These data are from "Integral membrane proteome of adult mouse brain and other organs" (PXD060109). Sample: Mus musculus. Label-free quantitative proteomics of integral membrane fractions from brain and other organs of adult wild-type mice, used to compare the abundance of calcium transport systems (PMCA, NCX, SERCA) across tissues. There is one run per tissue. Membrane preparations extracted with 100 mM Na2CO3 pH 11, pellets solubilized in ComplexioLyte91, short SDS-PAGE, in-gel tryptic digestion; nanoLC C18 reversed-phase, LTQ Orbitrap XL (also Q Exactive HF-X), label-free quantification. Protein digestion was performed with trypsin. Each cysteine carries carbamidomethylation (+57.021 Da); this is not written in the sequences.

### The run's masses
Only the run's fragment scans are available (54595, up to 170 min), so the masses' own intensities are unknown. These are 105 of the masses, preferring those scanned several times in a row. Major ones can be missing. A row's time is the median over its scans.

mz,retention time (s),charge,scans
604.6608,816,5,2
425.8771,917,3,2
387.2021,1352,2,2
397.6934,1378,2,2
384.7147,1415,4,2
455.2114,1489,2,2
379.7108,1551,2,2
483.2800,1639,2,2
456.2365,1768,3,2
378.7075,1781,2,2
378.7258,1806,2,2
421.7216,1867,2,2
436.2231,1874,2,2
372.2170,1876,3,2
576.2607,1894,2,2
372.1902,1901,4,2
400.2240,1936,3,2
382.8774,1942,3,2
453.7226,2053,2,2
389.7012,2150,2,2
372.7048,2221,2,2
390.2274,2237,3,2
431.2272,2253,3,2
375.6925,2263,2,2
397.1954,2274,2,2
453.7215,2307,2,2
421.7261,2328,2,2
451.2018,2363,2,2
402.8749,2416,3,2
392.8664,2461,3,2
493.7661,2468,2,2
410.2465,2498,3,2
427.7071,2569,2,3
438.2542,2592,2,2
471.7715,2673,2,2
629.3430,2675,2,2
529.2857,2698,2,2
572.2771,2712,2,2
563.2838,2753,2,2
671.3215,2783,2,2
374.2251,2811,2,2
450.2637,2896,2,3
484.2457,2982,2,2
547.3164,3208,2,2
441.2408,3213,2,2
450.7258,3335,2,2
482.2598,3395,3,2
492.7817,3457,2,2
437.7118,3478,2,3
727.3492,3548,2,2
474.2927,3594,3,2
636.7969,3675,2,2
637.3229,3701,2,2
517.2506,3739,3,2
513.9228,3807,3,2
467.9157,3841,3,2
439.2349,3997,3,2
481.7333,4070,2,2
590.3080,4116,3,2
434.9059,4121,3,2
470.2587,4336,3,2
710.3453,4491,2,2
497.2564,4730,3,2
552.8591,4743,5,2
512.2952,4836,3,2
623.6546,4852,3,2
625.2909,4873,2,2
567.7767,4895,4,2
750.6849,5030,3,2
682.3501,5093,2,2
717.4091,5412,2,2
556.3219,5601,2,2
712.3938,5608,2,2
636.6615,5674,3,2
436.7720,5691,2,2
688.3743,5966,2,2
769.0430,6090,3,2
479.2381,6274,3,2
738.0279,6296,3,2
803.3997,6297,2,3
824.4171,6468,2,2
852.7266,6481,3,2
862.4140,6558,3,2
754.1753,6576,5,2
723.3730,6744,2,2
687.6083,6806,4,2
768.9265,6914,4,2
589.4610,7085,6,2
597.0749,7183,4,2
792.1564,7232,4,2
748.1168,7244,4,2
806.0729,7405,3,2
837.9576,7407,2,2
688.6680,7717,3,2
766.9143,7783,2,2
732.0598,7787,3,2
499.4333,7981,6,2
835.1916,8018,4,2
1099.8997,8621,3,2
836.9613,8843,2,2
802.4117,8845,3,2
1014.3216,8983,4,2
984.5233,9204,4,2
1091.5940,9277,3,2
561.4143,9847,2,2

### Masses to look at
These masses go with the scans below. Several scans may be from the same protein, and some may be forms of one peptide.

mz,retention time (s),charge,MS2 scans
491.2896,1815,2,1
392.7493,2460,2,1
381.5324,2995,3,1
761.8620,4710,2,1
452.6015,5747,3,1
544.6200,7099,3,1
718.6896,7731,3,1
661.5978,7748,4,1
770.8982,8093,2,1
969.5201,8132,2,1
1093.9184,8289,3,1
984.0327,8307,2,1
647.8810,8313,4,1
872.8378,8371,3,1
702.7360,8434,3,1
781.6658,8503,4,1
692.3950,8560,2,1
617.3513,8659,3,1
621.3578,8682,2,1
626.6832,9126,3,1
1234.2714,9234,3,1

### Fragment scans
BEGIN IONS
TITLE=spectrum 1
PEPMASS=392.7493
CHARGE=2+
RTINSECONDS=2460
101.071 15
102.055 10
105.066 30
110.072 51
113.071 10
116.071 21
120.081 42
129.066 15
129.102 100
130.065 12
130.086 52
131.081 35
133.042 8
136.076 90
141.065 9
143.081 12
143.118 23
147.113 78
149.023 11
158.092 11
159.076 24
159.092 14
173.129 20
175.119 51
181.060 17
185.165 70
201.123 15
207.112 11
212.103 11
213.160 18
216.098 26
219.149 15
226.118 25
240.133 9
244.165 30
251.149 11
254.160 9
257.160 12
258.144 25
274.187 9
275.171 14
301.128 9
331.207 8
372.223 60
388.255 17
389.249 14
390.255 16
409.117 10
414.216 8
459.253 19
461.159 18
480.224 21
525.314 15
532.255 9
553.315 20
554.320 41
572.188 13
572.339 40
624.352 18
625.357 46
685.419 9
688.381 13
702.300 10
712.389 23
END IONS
Leading candidate: VILSPQK [98%]
Protein: Vacuolar protein sorting-associated protein 33B (Vps33b, P59016)
Annotation:
101.071: imm Q
129.102: y1-H2O
130.086: y1-NH3
147.113: y1
185.165: a2
213.160: b2
257.160: y2-H2O
258.144: y2-NH3
275.171: y2
372.223: y3
459.253: y4
572.339: y5
685.419: y6

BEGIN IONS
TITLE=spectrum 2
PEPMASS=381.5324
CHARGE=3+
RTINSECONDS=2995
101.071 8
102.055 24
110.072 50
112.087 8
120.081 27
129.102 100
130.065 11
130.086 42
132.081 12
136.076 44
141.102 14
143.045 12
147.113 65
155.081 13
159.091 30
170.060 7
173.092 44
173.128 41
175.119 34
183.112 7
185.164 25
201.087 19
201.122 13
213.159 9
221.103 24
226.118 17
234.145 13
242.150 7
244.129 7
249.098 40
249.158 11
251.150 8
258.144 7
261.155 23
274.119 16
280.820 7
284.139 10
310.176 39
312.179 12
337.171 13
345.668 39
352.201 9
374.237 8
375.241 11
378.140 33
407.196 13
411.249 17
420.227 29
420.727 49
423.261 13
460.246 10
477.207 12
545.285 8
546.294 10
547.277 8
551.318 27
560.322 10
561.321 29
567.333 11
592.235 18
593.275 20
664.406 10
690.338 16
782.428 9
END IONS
Leading candidate: (pyro)-QHEVDKLYK [99%]
Protein: Vacuolar protein sorting-associated protein 33B (Vps33b, P59016)
Annotation:
101.071: imm Q
102.055: imm E
110.072: imm H
129.102: y1-H2O
130.086: y1-NH3
136.076: imm Y
147.113: y1
221.103: a2
249.098: b2
310.176: y2
378.140: b3
423.261: y3
477.207: b4
592.235: b5

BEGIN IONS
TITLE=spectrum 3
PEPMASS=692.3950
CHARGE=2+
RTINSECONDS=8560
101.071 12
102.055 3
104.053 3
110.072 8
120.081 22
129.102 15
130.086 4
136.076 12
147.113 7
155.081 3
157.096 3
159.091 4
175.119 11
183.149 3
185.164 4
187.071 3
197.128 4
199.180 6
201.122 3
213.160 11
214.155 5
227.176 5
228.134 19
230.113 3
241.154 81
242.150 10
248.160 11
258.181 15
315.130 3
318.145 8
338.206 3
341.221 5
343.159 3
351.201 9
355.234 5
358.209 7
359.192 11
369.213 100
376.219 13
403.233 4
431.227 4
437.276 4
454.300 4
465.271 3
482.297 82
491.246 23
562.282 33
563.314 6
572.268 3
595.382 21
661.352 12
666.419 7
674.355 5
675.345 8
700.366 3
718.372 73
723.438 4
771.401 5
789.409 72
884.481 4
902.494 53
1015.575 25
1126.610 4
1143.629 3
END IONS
Leading candidate: (fo)-IVQLLAGVADQTK [85%]
Protein: Electrogenic aspartate/glutamate antiporter SLC25A12, mitochondrial (Slc25a12, Q8BH59)
Annotation:
101.071: imm Q
129.102: y1-H2O
130.086: y1-NH3
147.113: y1
157.096: internal GV
187.071: internal AD
199.180: internal LL-CO
213.160: a2
214.155: internal QL-CO
227.176: internal LL
228.134: internal VQ
230.113: internal QT
241.154: b2
242.150: internal QL
248.160: y2
315.130: internal ADQ
341.221: a3
343.159: internal GVAD
351.201: b3-H2O
355.234: internal QLL
358.209: y3-H2O
359.192: y3-NH3
369.213: b3
376.219: y3
454.300: a4
465.271: b4-NH3
482.297: b4
491.246: y4
562.282: y5
563.314: y11-H2O++
595.382: b5
661.352: y6
666.419: b6
700.366: y7-H2O
718.372: y7
723.438: b7
771.401: y8-H2O
789.409: y8
884.481: y9-H2O
902.494: y9
1015.575: y10
1126.610: y11-NH3
1143.629: y11

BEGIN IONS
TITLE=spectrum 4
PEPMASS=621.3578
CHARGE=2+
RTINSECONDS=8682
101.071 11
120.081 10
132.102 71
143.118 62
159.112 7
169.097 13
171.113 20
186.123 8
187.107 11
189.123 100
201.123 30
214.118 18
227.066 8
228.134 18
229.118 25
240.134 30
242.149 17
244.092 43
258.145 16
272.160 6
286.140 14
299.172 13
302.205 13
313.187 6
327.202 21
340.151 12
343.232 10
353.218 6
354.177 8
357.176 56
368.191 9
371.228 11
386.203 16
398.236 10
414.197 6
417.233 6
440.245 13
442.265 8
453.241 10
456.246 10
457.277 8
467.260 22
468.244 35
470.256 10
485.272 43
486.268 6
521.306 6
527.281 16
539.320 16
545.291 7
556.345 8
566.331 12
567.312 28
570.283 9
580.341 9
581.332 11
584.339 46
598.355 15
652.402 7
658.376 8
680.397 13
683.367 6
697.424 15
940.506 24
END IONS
Leading candidate: VSALNVLQDLGL [99%]
Protein: Electrogenic aspartate/glutamate antiporter SLC25A12, mitochondrial (Slc25a12, Q8BH59)
Annotation:
101.071: imm Q
132.102: y1
159.112: a2
169.097: b2-H2O
171.113: y2-H2O
186.123: internal NV-CO
187.107: b2
189.123: y2
201.123: internal DL-CO
214.118: internal NV
228.134: internal LN
229.118: internal DL
240.134: b3-H2O
242.149: internal LQ
244.092: internal QD
258.145: b3
272.160: internal SAL
286.140: internal DLG
299.172: internal ALN
302.205: y3
327.202: internal LNV
343.232: a4
353.218: b4-H2O
357.176: internal LQD
371.228: b4
386.203: internal SALN
414.197: internal QDLG
417.233: y4
456.246: internal VLQD
457.277: a5
467.260: b5-H2O
468.244: b5-NH3
485.272: b5
527.281: y5-H2O
545.291: y5
556.345: a6
566.331: b6-H2O
567.312: b6-NH3
584.339: b6
658.376: y6
680.397: b7-NH3
697.424: b7
940.506: b9

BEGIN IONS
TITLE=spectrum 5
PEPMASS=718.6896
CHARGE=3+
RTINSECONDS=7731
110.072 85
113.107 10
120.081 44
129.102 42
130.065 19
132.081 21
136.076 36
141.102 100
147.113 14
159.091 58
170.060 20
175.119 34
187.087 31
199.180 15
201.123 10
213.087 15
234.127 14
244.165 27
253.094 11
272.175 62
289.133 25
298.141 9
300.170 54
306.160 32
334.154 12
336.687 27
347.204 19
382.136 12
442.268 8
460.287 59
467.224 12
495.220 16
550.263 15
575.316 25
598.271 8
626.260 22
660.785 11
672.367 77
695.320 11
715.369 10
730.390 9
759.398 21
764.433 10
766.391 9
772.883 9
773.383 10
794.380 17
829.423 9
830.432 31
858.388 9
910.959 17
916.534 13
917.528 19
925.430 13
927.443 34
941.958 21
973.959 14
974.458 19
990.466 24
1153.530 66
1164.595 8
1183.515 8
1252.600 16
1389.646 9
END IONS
Leading candidate: WFYIDFGGLKPSGS(fo)EPTPK [25%]; alternatively WFYIDFGGLKPS(fo)GSEPTPK [15%]
Positional isomers that this scan does not fully resolve.
Protein: Electrogenic aspartate/glutamate antiporter SLC25A12, mitochondrial (Slc25a12, Q8BH59), if the peptide is right
Annotation for the first candidate:
120.081: imm F
129.102: y1-H2O
136.076: imm Y
147.113: y1
159.091: imm W
244.165: y2
306.160: a2
334.154: b2
442.268: y4
715.369: y14++
772.883: y15++
773.383: y15++ iso1
829.423: y16++
910.959: y17++
927.443: y9

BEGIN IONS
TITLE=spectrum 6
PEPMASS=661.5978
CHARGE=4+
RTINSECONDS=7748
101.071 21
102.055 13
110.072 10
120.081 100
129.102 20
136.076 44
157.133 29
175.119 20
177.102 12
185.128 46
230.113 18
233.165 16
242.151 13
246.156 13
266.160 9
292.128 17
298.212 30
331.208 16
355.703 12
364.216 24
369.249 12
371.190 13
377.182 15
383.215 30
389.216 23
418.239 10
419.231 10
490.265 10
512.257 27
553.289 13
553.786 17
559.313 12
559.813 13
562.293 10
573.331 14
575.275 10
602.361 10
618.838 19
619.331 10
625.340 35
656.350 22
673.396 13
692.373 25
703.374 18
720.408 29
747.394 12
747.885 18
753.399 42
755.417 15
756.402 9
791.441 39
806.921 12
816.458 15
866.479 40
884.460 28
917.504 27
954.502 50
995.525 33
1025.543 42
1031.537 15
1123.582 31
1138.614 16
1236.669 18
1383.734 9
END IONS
Leading candidate: KHLNYVEFTQFLQELQLEHAR [99%]
Protein: Electrogenic aspartate/glutamate antiporter SLC25A12, mitochondrial (Slc25a12, Q8BH59)
Annotation:
101.071: imm Q
102.055: imm E
110.072: imm H
120.081: imm F
136.076: imm Y
175.119: y1
230.113: internal TQ
242.151: internal LQ
246.156: y2
266.160: b2
371.190: internal LQE
377.182: internal NYV
383.215: y3
490.265: internal LNYV
512.257: y4
553.289: y9-H2O++
553.786: y9-NH3++
562.293: y9++
618.838: y10++
625.340: y5
656.350: b5
692.373: y11++
747.394: y12-H2O++
747.885: y12-NH3++
753.399: y6
755.417: b6
756.402: y12++
806.921: y13++
866.479: y7
884.460: b7
995.525: y8
1031.537: b8
1123.582: y9
1236.669: y10
1383.734: y11
Probably mixed in: ALLAYAFALAGNK/2 at m/z 661.88, with b2 185.128, b3 298.212, b4 369.249, y4 389.216, y6 573.331, y8 791.441, y9 954.502, y10 1025.543

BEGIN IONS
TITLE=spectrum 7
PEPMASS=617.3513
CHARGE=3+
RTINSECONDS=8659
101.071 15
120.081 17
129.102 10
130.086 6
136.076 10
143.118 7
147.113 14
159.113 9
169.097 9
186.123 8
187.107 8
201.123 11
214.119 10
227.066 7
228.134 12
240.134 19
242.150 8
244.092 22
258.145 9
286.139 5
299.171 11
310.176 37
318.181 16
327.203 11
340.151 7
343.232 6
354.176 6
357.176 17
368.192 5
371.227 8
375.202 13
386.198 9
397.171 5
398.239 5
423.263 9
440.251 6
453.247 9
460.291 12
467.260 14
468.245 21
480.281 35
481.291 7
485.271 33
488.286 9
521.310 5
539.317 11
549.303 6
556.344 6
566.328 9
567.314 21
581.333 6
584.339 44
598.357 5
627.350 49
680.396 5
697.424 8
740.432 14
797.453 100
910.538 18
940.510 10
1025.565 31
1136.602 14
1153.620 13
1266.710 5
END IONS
Against scan 4, the neutral mass is about 608.33 Da heavier. The peaks in common include that scan's b2, b3, b4, b5, b6, b7 and b9. Shifted by that mass: that scan's y1 to 740.432 (y6 here), y2 to 797.453 (y7 here), y3 to 910.538 (y8 here), y4 to 1025.565 (y9 here), y5 to 1153.620 (y10 here).
Leading candidate: VSALNVLQDLGLFGLYK [99%]
Protein: Electrogenic aspartate/glutamate antiporter SLC25A12, mitochondrial (Slc25a12, Q8BH59)
Annotation:
101.071: imm Q
120.081: imm F
129.102: y1-H2O
130.086: y1-NH3
136.076: imm Y
147.113: y1
159.113: a2
169.097: b2-H2O
186.123: internal NV-CO
187.107: b2
214.119: internal NV
228.134: internal LN
240.134: b3-H2O
242.150: internal LQ
244.092: internal QD
258.145: b3
286.139: internal DLG
299.171: internal ALN
310.176: y2
318.181: internal GLF
327.203: internal LNV
343.232: a4
357.176: internal LQD
371.227: b4
375.202: internal GLFG
398.239: internal ALNV
423.263: y3
467.260: b5-H2O
468.245: b5-NH3
480.281: y4
485.271: b5
556.344: a6
566.328: b6-H2O
567.314: b6-NH3
584.339: b6
627.350: y5
680.396: b7-NH3
697.424: b7
740.432: y6
797.453: y7
910.538: y8
940.510: b9
1025.565: y9
1136.602: y10-NH3
1153.620: y10
1266.710: y11

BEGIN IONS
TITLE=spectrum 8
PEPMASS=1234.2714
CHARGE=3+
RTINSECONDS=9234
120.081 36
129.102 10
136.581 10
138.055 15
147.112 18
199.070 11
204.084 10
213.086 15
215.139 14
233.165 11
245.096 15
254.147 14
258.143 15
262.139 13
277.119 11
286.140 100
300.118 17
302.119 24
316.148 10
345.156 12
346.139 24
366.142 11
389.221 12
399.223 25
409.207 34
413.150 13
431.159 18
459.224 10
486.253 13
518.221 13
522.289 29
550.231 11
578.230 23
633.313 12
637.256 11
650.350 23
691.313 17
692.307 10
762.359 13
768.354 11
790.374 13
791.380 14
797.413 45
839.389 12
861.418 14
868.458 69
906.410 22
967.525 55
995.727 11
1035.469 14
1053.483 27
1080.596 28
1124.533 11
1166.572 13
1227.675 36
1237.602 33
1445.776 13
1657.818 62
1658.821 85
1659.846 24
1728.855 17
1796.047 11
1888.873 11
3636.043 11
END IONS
Leading candidate: DGLISYQEFLAFESVLCAPDSMFIVAFQLFDK [99%]
Protein: Electrogenic aspartate/glutamate antiporter SLC25A12, mitochondrial (Slc25a12, Q8BH59)
Annotation:
120.081: imm F
129.102: y1-H2O
147.112: y1
213.086: internal PD
258.143: a3
262.139: y2
277.119: internal EF
286.140: b3
300.118: internal PDS
316.148: internal ESV
345.156: internal LCA
399.223: b4
409.207: y3
431.159: internal PDSM
486.253: b5
522.289: y4
633.313: y5-NH3
650.350: y5
691.313: internal PDSMFI
797.413: y6
868.458: y7
906.410: b8
967.525: y8
1035.469: b9-H2O
1053.483: b9
1080.596: y9
1166.572: b10
1227.675: y10
1237.602: b11
1657.818: y14
1658.821: y14 iso1
1728.855: y15
1888.873: y16

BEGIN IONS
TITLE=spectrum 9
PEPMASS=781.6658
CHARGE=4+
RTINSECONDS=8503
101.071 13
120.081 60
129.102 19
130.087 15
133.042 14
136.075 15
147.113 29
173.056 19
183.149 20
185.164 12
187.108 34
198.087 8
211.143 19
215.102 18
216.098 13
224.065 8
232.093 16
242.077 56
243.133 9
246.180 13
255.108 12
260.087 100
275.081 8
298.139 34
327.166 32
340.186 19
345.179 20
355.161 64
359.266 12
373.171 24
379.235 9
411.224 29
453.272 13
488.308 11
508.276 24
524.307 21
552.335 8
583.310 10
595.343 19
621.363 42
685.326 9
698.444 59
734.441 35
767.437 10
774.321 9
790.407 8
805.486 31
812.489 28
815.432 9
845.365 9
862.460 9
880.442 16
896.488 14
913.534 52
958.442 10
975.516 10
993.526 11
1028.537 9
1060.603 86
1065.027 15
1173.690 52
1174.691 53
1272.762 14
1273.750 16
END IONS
Leading candidate: DGSIPLPAEILAGGCAGGSQVIFTNPLEIVK [99%]
Protein: Electrogenic aspartate/glutamate antiporter SLC25A12, mitochondrial (Slc25a12, Q8BH59)
Annotation:
101.071: imm Q
120.081: imm F
129.102: y1-H2O
130.087: y1-NH3
133.042: imm C(cam)
147.113: y1
173.056: b2
183.149: internal IP-CO
198.087: internal SQ-H2O
211.143: internal IP
216.098: internal SQ
232.093: a3
242.077: b3-H2O
243.133: internal EI
246.180: y2
260.087: b3
275.081: internal GGC
298.139: internal PAE
340.186: internal PLE
345.179: a4
355.161: b4-H2O
359.266: y3
373.171: b4
379.235: internal PLPA
411.224: internal LPAE
453.272: internal PLEI
488.308: y4
508.276: internal PLPAE
524.307: internal PAEIL
583.310: b6
595.343: internal PAEILA
621.363: internal PLPAEI
698.444: y6
812.489: y7
880.442: b9
913.534: y8
975.516: b10-H2O
993.526: b10
1060.603: y9
1173.690: y10
1174.691: y10 iso1
1272.762: y11

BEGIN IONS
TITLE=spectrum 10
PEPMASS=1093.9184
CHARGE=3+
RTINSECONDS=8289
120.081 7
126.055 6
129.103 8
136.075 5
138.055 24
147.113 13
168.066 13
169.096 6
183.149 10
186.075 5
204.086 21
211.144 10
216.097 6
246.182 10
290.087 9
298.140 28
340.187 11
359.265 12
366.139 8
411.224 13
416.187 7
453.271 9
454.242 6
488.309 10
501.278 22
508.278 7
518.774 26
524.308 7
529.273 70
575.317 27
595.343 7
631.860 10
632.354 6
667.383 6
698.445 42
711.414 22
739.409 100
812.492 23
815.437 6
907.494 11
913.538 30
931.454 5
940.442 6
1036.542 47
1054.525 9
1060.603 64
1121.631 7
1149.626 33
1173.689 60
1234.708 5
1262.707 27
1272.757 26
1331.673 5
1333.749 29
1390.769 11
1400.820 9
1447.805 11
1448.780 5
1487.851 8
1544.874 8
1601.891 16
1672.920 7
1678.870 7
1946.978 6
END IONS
Against scan 9, the neutral mass is about 156.10 Da heavier. Shared peaks include that scan's y3, y4, y6, y7, y8, y9, y10 and y11. Moved by the same mass: that scan's b3 to 416.187 (b4 here), b4 to 529.273 (b5 here), b6 to 739.409 (b7 here), b9 to 1036.542 (b10 here), b10 to 1149.626 (b11 here).
Leading candidate: RDGSIPLPAEILAGGCAGGSQVIFTNPLEIVK [99%]
Protein: Electrogenic aspartate/glutamate antiporter SLC25A12, mitochondrial (Slc25a12, Q8BH59)
Annotation:
120.081: imm F
129.103: y1-H2O
147.113: y1
169.096: internal PA
183.149: internal IP-CO
211.144: internal IP
216.097: internal SQ
246.182: y2
298.140: internal PAE
340.187: internal PLE
359.265: y3
411.224: internal LPAE
416.187: b4
453.271: internal PLEI
488.309: y4
501.278: a5
508.278: internal PLPAE
518.774: b10++
524.308: internal PAEIL
529.273: b5
575.317: b11++
595.343: internal PAEILA
631.860: b12++
667.383: b13++
698.445: y6
711.414: a7
739.409: b7
812.492: y7
907.494: b9
913.538: y8
1036.542: b10
1060.603: y9
1121.631: a11
1149.626: b11
1173.689: y10
1234.708: a12
1262.707: b12
1272.757: y11
1331.673: b27-NH3++
1333.749: b13
1390.769: b14
1400.820: y12
1447.805: b15
1487.851: y13
1544.874: y14
1601.891: y15
1672.920: y16
1678.870: b17

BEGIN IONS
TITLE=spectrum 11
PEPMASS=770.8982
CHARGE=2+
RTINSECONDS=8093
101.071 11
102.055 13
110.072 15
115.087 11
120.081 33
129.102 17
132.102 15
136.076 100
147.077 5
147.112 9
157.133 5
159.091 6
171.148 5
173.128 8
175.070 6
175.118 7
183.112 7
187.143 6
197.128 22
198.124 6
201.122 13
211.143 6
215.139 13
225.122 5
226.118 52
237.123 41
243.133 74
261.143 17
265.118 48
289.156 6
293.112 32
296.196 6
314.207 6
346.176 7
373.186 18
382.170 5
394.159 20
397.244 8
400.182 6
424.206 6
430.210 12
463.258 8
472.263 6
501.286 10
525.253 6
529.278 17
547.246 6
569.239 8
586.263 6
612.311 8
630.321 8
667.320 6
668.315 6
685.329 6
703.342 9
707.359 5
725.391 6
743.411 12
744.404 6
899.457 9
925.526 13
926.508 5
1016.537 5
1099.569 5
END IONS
Leading candidate: SSPQFGVTLVTYEL [99%]
Protein: Electrogenic aspartate/glutamate antiporter SLC25A12, mitochondrial (Slc25a12, Q8BH59)
Annotation:
101.071: imm Q
102.055: imm E
120.081: imm F
132.102: y1
136.076: imm Y
147.077: a2
175.070: b2
243.133: y2-H2O
261.143: y2
296.196: internal VTL-H2O
314.207: internal VTL
373.186: internal PQF
382.170: b4-H2O
394.159: internal TYE
400.182: b4
424.206: y3
430.210: internal PQFG
525.253: y4
529.278: internal PQFGV
547.246: b5
586.263: b6-H2O
630.321: internal PQFGVT
685.329: b7-H2O
703.342: b7
899.457: b9-H2O
1016.537: b10
1099.569: b11-H2O

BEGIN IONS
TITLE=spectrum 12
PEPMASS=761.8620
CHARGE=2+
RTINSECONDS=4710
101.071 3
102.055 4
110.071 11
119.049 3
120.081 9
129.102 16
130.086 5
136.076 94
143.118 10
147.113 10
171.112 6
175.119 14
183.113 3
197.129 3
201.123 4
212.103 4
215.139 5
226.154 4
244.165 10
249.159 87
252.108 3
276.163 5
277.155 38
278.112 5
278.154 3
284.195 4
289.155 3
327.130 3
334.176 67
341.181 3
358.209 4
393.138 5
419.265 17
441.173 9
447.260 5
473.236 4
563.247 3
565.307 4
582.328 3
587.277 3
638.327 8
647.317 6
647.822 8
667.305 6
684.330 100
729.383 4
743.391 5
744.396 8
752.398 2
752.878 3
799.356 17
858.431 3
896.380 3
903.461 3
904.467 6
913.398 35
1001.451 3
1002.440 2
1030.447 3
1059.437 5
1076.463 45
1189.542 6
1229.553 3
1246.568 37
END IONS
Leading candidate: YLGLYNDPNS(fo)NPK [90%]
Protein: Electrogenic aspartate/glutamate antiporter SLC25A12, mitochondrial (Slc25a12, Q8BH59)
Annotation:
129.102: y1-H2O
130.086: y1-NH3
136.076: imm Y
143.118: internal LG-CO
147.113: y1
171.112: internal LG
212.103: internal PN
226.154: y2-H2O
244.165: y2
249.159: a2
277.155: b2
278.112: internal YN
284.195: internal LGL
327.130: internal NDP
334.176: b3
341.181: y3-NH3
358.209: y3
393.138: internal YND
419.265: a4
441.173: internal NDPN
447.260: b4
473.236: y4
587.277: y5
667.305: y6-NH3
684.330: y6
799.356: y7
896.380: y8-NH3
913.398: y8
1059.437: y9-NH3
1076.463: y9
1189.542: y10
1246.568: y11

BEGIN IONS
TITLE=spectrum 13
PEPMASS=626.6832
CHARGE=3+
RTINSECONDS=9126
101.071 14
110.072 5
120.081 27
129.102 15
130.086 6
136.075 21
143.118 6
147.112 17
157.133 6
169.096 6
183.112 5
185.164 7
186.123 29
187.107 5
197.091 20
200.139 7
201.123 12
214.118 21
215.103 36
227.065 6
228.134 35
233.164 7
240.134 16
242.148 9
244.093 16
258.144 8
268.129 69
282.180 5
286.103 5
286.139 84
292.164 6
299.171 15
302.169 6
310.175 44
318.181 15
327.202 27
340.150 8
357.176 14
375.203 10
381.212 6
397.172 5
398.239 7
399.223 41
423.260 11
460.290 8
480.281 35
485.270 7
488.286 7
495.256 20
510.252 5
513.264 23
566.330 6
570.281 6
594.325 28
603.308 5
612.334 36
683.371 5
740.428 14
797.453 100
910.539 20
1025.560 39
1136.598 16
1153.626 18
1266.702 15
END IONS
Compared with scan 7, this peptide measures about 28.00 Da heavier. Shared peaks include scan 7's y3, y4, y6, y7, y8, y9, y10 and y11. Moved by the same mass: scan 7's b2 to 215.103, b3 to 286.139, b4 to 399.223, b5 to 513.264, b6 to 612.334.
Leading candidate: (fo)-VSALNVLQDLGLFGLYK [70%]; alternatively VS(fo)ALNVLQDLGLFGLYK [15%]
Positional isomers that this scan does not fully resolve.
Protein: Electrogenic aspartate/glutamate antiporter SLC25A12, mitochondrial (Slc25a12, Q8BH59)
Annotation for the first candidate:
101.071: imm Q
120.081: imm F
129.102: y1-H2O
130.086: y1-NH3
136.075: imm Y
147.112: y1
186.123: internal NV-CO
187.107: a2
197.091: b2-H2O
200.139: internal LN-CO
214.118: internal NV
215.103: b2
228.134: internal LN
242.148: internal LQ
244.093: internal QD
258.144: a3
268.129: b3-H2O
286.139: b3
292.164: y2-H2O
299.171: internal ALN
310.175: y2
318.181: internal GLF
327.202: internal LNV
357.176: internal LQD
375.203: internal GLFG
381.212: b4-H2O
398.239: internal ALNV
399.223: b4
423.260: y3
480.281: y4
485.270: a5
495.256: b5-H2O
513.264: b5
594.325: b6-H2O
612.334: b6
740.428: y6
797.453: y7
910.539: y8
1025.560: y9
1136.598: y10-NH3
1153.626: y10
1266.702: y11

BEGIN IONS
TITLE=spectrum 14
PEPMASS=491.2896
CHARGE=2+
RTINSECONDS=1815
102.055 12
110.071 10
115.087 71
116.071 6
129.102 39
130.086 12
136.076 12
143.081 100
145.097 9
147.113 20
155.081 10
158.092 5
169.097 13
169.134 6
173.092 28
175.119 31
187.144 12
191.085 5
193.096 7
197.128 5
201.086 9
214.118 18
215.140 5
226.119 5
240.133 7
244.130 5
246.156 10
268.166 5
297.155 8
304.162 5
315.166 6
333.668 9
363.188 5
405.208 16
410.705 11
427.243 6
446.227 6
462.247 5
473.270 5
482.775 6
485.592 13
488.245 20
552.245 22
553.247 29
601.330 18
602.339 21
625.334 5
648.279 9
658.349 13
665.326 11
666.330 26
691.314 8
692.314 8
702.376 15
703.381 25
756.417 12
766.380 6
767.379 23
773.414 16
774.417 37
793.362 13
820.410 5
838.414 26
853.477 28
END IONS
Leading candidate: VPAKDNIPK [65%]; alternatively KSHNLRAR [5%]
The fragments do not clearly separate these candidates.
Protein: General transcription factor II-I repeat domain-containing protein 1 (Gtf2ird1, Q9JI57), if the peptide is right
Annotation for the first candidate:
129.102: y1-H2O
130.086: y1-NH3
147.113: y1
169.134: a2
197.128: b2
268.166: b3
304.162: b6-H2O++
482.775: parent-NH3++
625.334: b6

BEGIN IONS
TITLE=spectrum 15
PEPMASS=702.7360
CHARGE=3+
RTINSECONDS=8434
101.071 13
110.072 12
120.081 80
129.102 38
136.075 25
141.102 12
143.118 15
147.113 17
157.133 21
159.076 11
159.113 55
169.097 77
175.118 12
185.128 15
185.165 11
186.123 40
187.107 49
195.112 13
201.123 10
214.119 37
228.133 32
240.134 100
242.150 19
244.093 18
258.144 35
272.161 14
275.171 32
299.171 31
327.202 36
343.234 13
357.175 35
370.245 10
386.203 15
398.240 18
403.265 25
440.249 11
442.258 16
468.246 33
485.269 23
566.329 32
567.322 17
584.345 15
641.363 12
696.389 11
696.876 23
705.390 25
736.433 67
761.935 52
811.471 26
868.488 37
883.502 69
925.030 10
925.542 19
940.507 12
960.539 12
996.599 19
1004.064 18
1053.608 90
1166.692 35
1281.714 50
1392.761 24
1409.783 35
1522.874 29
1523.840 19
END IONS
Against scan 7, this peptide measures about 256.15 Da heavier. Shared peaks include scan 7's b2, b3, b5, b6, b9 and y1. Shifted by that mass: scan 7's y2 to 566.329 (y5 here), y4 to 736.433 (y7 here), y5 to 883.502 (y8 here), y8 to 1166.692 (y11 here), y9 to 1281.714 (y12 here).
Leading candidate: VSALNVLQDLGLFGLYKGAK [99%]
Protein: Electrogenic aspartate/glutamate antiporter SLC25A12, mitochondrial (Slc25a12, Q8BH59)
Annotation:
101.071: imm Q
120.081: imm F
129.102: y1-H2O
136.075: imm Y
147.113: y1
157.133: internal AL-CO
159.076: internal SA
159.113: a2
169.097: b2-H2O
185.128: internal AL
186.123: internal KG
187.107: b2
201.123: y2-NH3
214.119: internal NV
228.133: internal LN
240.134: b3-H2O
242.150: internal LQ
244.093: internal QD
258.144: b3
272.161: internal SAL
275.171: y3
299.171: internal ALN
327.202: internal LNV
357.175: internal LQD
386.203: internal SALN
398.240: internal ALNV
403.265: y4
442.258: y8++
468.246: b5-NH3
485.269: b5
566.329: y5
584.345: b6
641.363: y12++
696.389: y13-H2O++
696.876: y13-NH3++
705.390: y13++
736.433: y7
761.935: y14++
811.471: y15++
868.488: y16++
883.502: y8
925.030: y17++
940.507: b9
960.539: y18++
1004.064: y19++
1166.692: y11
1281.714: y12
1392.761: y13-NH3
1409.783: y13
1522.874: y14
1523.840: b15-NH3

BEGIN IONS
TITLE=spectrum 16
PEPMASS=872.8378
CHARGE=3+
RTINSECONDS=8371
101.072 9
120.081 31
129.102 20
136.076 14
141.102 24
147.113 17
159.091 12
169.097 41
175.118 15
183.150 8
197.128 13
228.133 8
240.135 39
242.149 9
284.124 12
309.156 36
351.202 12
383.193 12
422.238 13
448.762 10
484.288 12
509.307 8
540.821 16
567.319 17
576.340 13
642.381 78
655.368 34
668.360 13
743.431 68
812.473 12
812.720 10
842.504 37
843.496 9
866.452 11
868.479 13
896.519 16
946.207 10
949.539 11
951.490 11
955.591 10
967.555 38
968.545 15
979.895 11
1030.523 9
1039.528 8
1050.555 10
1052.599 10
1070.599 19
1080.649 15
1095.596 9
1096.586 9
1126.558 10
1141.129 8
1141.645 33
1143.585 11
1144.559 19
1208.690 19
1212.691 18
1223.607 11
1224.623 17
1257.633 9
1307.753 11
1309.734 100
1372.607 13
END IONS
Leading candidate: VGGINLLTAGALAGVPAAS(fo)LVTPADVIK [40%]
Protein: Electrogenic aspartate/glutamate antiporter SLC25A12, mitochondrial (Slc25a12, Q8BH59), if the peptide is right
Annotation:
129.102: a2
141.102: internal PA-CO
147.113: y1
169.097: internal PA
197.128: internal VP
228.133: internal IN
240.135: internal PAA
242.149: internal GAL
284.124: internal PAD
383.193: internal PADV
642.381: y6
655.368: y13++
743.431: y7
842.504: y8
896.519: b10
949.539: b11-H2O
955.591: y9
967.555: b11
1052.599: y10-H2O
1070.599: y10
1080.649: b12
1141.645: y11
1208.690: b14
1212.691: y12
1307.753: b15
1309.734: y13

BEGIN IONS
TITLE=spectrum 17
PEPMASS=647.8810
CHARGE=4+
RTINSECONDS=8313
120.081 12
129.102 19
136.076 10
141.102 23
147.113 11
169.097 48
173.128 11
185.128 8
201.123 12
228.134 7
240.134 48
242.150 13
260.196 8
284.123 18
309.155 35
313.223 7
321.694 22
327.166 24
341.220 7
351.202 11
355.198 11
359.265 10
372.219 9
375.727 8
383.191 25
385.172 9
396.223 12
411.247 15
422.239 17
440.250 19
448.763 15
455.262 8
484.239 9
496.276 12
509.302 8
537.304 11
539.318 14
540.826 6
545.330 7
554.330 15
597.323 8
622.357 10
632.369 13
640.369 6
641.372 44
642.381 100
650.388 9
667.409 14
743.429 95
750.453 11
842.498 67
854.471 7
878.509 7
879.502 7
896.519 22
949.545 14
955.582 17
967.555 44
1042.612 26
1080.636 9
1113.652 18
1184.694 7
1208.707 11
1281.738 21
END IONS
Leading candidate: VGGINLLTAGALAGVPAASLVTPADVIK [99%]
Protein: Electrogenic aspartate/glutamate antiporter SLC25A12, mitochondrial (Slc25a12, Q8BH59)
Annotation:
129.102: a2
141.102: internal PA-CO
147.113: y1
169.097: internal PA
173.128: internal SL-CO
185.128: internal AL
201.123: internal SL
228.134: internal IN
240.134: internal PAA
242.150: internal GAL
260.196: y2
284.123: internal PAD
321.694: y6++
327.166: internal PAAS
341.220: internal INL
359.265: y3
372.219: y7++
383.191: internal PADV
385.172: internal TPAD
440.250: internal PAASL
496.276: internal PADVI
537.304: b6-NH3
539.318: internal PAASLV
545.330: y5
554.330: b6
632.369: y13-H2O++
641.372: y13++
642.381: y6
650.388: b7-NH3
667.409: b7
743.429: y7
750.453: b8-H2O
842.498: y8
878.509: b10-H2O
896.519: b10
949.545: b11-H2O
955.582: y9
967.555: b11
1042.612: y10
1080.636: b12
1113.652: y11
1184.694: y12
1208.707: b14
1281.738: y13

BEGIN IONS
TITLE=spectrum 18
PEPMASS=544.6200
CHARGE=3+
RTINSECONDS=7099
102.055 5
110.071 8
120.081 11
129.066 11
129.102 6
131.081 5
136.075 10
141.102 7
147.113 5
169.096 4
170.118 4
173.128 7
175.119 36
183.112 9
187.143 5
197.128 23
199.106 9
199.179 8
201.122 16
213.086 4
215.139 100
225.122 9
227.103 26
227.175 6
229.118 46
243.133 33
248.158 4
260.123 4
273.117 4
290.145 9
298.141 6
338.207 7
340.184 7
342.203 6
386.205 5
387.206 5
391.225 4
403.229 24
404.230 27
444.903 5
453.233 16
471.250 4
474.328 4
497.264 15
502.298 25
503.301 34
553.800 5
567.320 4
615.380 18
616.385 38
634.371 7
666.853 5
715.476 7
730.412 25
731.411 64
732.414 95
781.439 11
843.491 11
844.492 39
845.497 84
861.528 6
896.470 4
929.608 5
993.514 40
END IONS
Leading candidate: LDAPELPDFSMLKR [99%]
Protein: Vacuolar protein sorting-associated protein 33B (Vps33b, P59016)
Annotation:
102.055: imm E
120.081: imm F
175.119: y1
201.122: a2
229.118: b2
391.225: y6++
444.903: y11+++
497.264: y8++
553.800: y9++
634.371: y5
666.853: y11++
781.439: y6
896.470: y7
993.514: y8
Probably mixed in: EIIDLVLDR/2 at m/z 543.31, with b2 243.133, y2 290.145, y3 403.229, y4 502.298, y5 615.380, y6 730.412, y7 843.491

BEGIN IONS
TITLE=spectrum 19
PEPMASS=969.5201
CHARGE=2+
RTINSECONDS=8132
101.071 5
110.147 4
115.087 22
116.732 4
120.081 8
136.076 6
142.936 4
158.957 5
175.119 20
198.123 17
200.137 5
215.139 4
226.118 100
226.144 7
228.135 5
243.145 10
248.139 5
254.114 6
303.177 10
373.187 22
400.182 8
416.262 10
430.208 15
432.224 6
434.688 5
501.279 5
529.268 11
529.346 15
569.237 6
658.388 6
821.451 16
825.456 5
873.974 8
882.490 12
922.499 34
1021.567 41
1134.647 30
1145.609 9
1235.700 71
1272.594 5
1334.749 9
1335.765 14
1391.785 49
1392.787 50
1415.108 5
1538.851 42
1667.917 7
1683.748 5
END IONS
Compared with scan 11, this peptide measures about 397.24 Da heavier. Recurring here: scan 11's b4. Shifted by that mass: scan 11's y1 to 529.346 (y4 here), y2 to 658.388 (y5 here), y3 to 821.451 (y6 here), y4 to 922.499 (y7 here).
Leading candidate: SSPQFGVTLVTYELLQR [99%]
Protein: Electrogenic aspartate/glutamate antiporter SLC25A12, mitochondrial (Slc25a12, Q8BH59)
Annotation:
101.071: imm Q
120.081: imm F
136.076: imm Y
175.119: y1
198.123: internal PQ-CO
215.139: internal TL
226.118: internal PQ
254.114: b3-H2O
303.177: y2
373.187: internal PQF
400.182: b4
416.262: y3
430.208: internal PQFG
432.224: internal QFGV
529.346: y4
658.388: y5
821.451: y6
873.974: y15-NH3++
882.490: y15++
922.499: y7
1021.567: y8
1134.647: y9
1235.700: y10
1391.785: y12
1392.787: y12 iso1
1538.851: y13

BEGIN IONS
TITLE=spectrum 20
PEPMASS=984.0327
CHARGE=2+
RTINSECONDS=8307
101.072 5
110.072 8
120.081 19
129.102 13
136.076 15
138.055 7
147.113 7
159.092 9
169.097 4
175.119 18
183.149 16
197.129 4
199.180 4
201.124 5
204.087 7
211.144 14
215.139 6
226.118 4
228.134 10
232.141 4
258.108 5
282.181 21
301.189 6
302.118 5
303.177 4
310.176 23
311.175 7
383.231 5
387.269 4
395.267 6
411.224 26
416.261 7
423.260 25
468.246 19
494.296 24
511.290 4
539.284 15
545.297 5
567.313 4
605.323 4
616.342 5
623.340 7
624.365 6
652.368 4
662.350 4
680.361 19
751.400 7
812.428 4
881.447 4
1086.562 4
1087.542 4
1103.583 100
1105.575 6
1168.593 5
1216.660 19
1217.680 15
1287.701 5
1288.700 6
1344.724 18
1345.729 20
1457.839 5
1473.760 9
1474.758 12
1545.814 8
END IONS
Leading candidate: (fo)-IAPLAEGALPYNLAELQR [90%]
Protein: Electrogenic aspartate/glutamate antiporter SLC25A12, mitochondrial (Slc25a12, Q8BH59)
Annotation:
101.072: imm Q
136.076: imm Y
169.097: internal AP
175.119: y1
183.149: internal PL-CO
211.144: internal PL
228.134: internal NL
258.108: internal AEG
282.181: a3
303.177: y2
310.176: b3
395.267: a4
411.224: internal PLAE
416.261: y3
423.260: b4
468.246: internal PLAEG
494.296: b5
539.284: internal PLAEGA
545.297: y4
605.323: b6-H2O
616.342: y5
623.340: b6
652.368: a7
662.350: b7-H2O
680.361: b7
751.400: b8
1086.562: y9-NH3
1103.583: y9
1216.660: y10
1287.701: y11
1288.700: y11 iso1
1344.724: y12
1345.729: y12 iso1
1473.760: y13
1474.758: y13 iso1

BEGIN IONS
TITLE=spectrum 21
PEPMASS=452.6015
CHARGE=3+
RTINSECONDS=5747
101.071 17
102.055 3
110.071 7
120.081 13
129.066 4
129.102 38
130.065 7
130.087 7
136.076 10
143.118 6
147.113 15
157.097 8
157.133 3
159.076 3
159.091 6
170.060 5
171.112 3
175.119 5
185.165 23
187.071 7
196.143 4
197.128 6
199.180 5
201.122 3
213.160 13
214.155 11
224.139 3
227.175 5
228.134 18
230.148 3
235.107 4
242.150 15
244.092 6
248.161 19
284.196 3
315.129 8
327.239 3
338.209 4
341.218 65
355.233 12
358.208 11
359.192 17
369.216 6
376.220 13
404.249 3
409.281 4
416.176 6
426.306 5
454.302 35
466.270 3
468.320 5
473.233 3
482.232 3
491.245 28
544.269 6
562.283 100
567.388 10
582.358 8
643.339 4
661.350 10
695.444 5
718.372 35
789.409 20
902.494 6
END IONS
Against scan 3, this peptide measures about 27.99 Da lighter. Recurring here: scan 3's y2, y3, y4, y5, y6, y7, y8 and y9. Shifted by that mass: scan 3's b2 to 213.160, b3 to 341.218, b4 to 454.302, b5 to 567.388, b7 to 695.444.
Leading candidate: IVQLLAGVADQTK [99%]
Protein: Electrogenic aspartate/glutamate antiporter SLC25A12, mitochondrial (Slc25a12, Q8BH59)
Annotation:
101.071: imm Q
129.066: internal AG
129.102: y1-H2O
130.087: y1-NH3
143.118: internal VA-CO
147.113: y1
157.097: internal GV
159.076: internal AD-CO
171.112: internal VA
185.165: a2
187.071: internal AD
199.180: internal LL-CO
213.160: b2
214.155: internal QL-CO
227.175: internal LL
228.134: internal VQ
230.148: y2-H2O
242.150: internal QL
244.092: internal DQ
248.161: y2
315.129: internal ADQ
341.218: b3
355.233: internal QLL
358.208: y3-H2O
359.192: y3-NH3
376.220: y3
416.176: internal ADQT
426.306: a4
454.302: b4
473.233: y4-H2O
491.245: y4
544.269: y5-H2O
562.283: y5
567.388: b5
643.339: y6-H2O
661.350: y6
695.444: b7
718.372: y7
789.409: y8
902.494: y9

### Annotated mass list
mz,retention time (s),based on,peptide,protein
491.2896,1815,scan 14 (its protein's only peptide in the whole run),VPAKDNIPK (uncertain),"Gtf2ird1, if the peptide is right (rests on one peptide)"
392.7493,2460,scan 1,VILSPQK,Vps33b
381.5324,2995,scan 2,(pyro)-QHEVDKLYK,Vps33b
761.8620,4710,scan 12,YLGLYNDPNS(fo)NPK,Slc25a12
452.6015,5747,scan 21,IVQLLAGVADQTK,Slc25a12
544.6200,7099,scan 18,LDAPELPDFSMLKR,Vps33b
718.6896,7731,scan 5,WFYIDFGGLKPSGS(fo)EPTPK (only a guess),"Slc25a12, if the peptide is right"
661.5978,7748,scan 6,KHLNYVEFTQFLQELQLEHAR,Slc25a12
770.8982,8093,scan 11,SSPQFGVTLVTYEL,Slc25a12
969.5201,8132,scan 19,SSPQFGVTLVTYELLQR,Slc25a12
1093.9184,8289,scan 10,RDGSIPLPAEILAGGCAGGSQVIFTNPLEIVK,Slc25a12
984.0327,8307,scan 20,(fo)-IAPLAEGALPYNLAELQR,Slc25a12
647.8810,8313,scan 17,VGGINLLTAGALAGVPAASLVTPADVIK,Slc25a12
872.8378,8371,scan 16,VGGINLLTAGALAGVPAAS(fo)LVTPADVIK (only a guess),"Slc25a12, if the peptide is right"
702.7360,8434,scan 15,VSALNVLQDLGLFGLYKGAK,Slc25a12
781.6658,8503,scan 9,DGSIPLPAEILAGGCAGGSQVIFTNPLEIVK,Slc25a12
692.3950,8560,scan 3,(fo)-IVQLLAGVADQTK,Slc25a12
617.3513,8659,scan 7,VSALNVLQDLGLFGLYK,Slc25a12
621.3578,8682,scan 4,VSALNVLQDLGL,Slc25a12
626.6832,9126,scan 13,(fo)-VSALNVLQDLGLFGLYK (site uncertain),Slc25a12
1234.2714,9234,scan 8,DGLISYQEFLAFESVLCAPDSMFIVAFQLFDK,Slc25a12

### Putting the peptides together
- Scans 1, 2 and 18: 3 peptides of Vacuolar protein sorting-associated protein 33B (Vps33b, P59016). These scans cover residues 7-20, 60-68 and 113-119 of its 617 residues.
- Scans 3, 4, 6, 7, 8, 9, 10, 11, 12, 13, 15, 17, 19, 20 and 21: 13 peptides of Electrogenic aspartate/glutamate antiporter SLC25A12, mitochondrial (Slc25a12, Q8BH59). These scans cover residues 43-100, 143-163, 292-309, 420-451, 466-485, 516-543 and 587-603 of its 677 residues. Scans 5 and 16 may belong here too.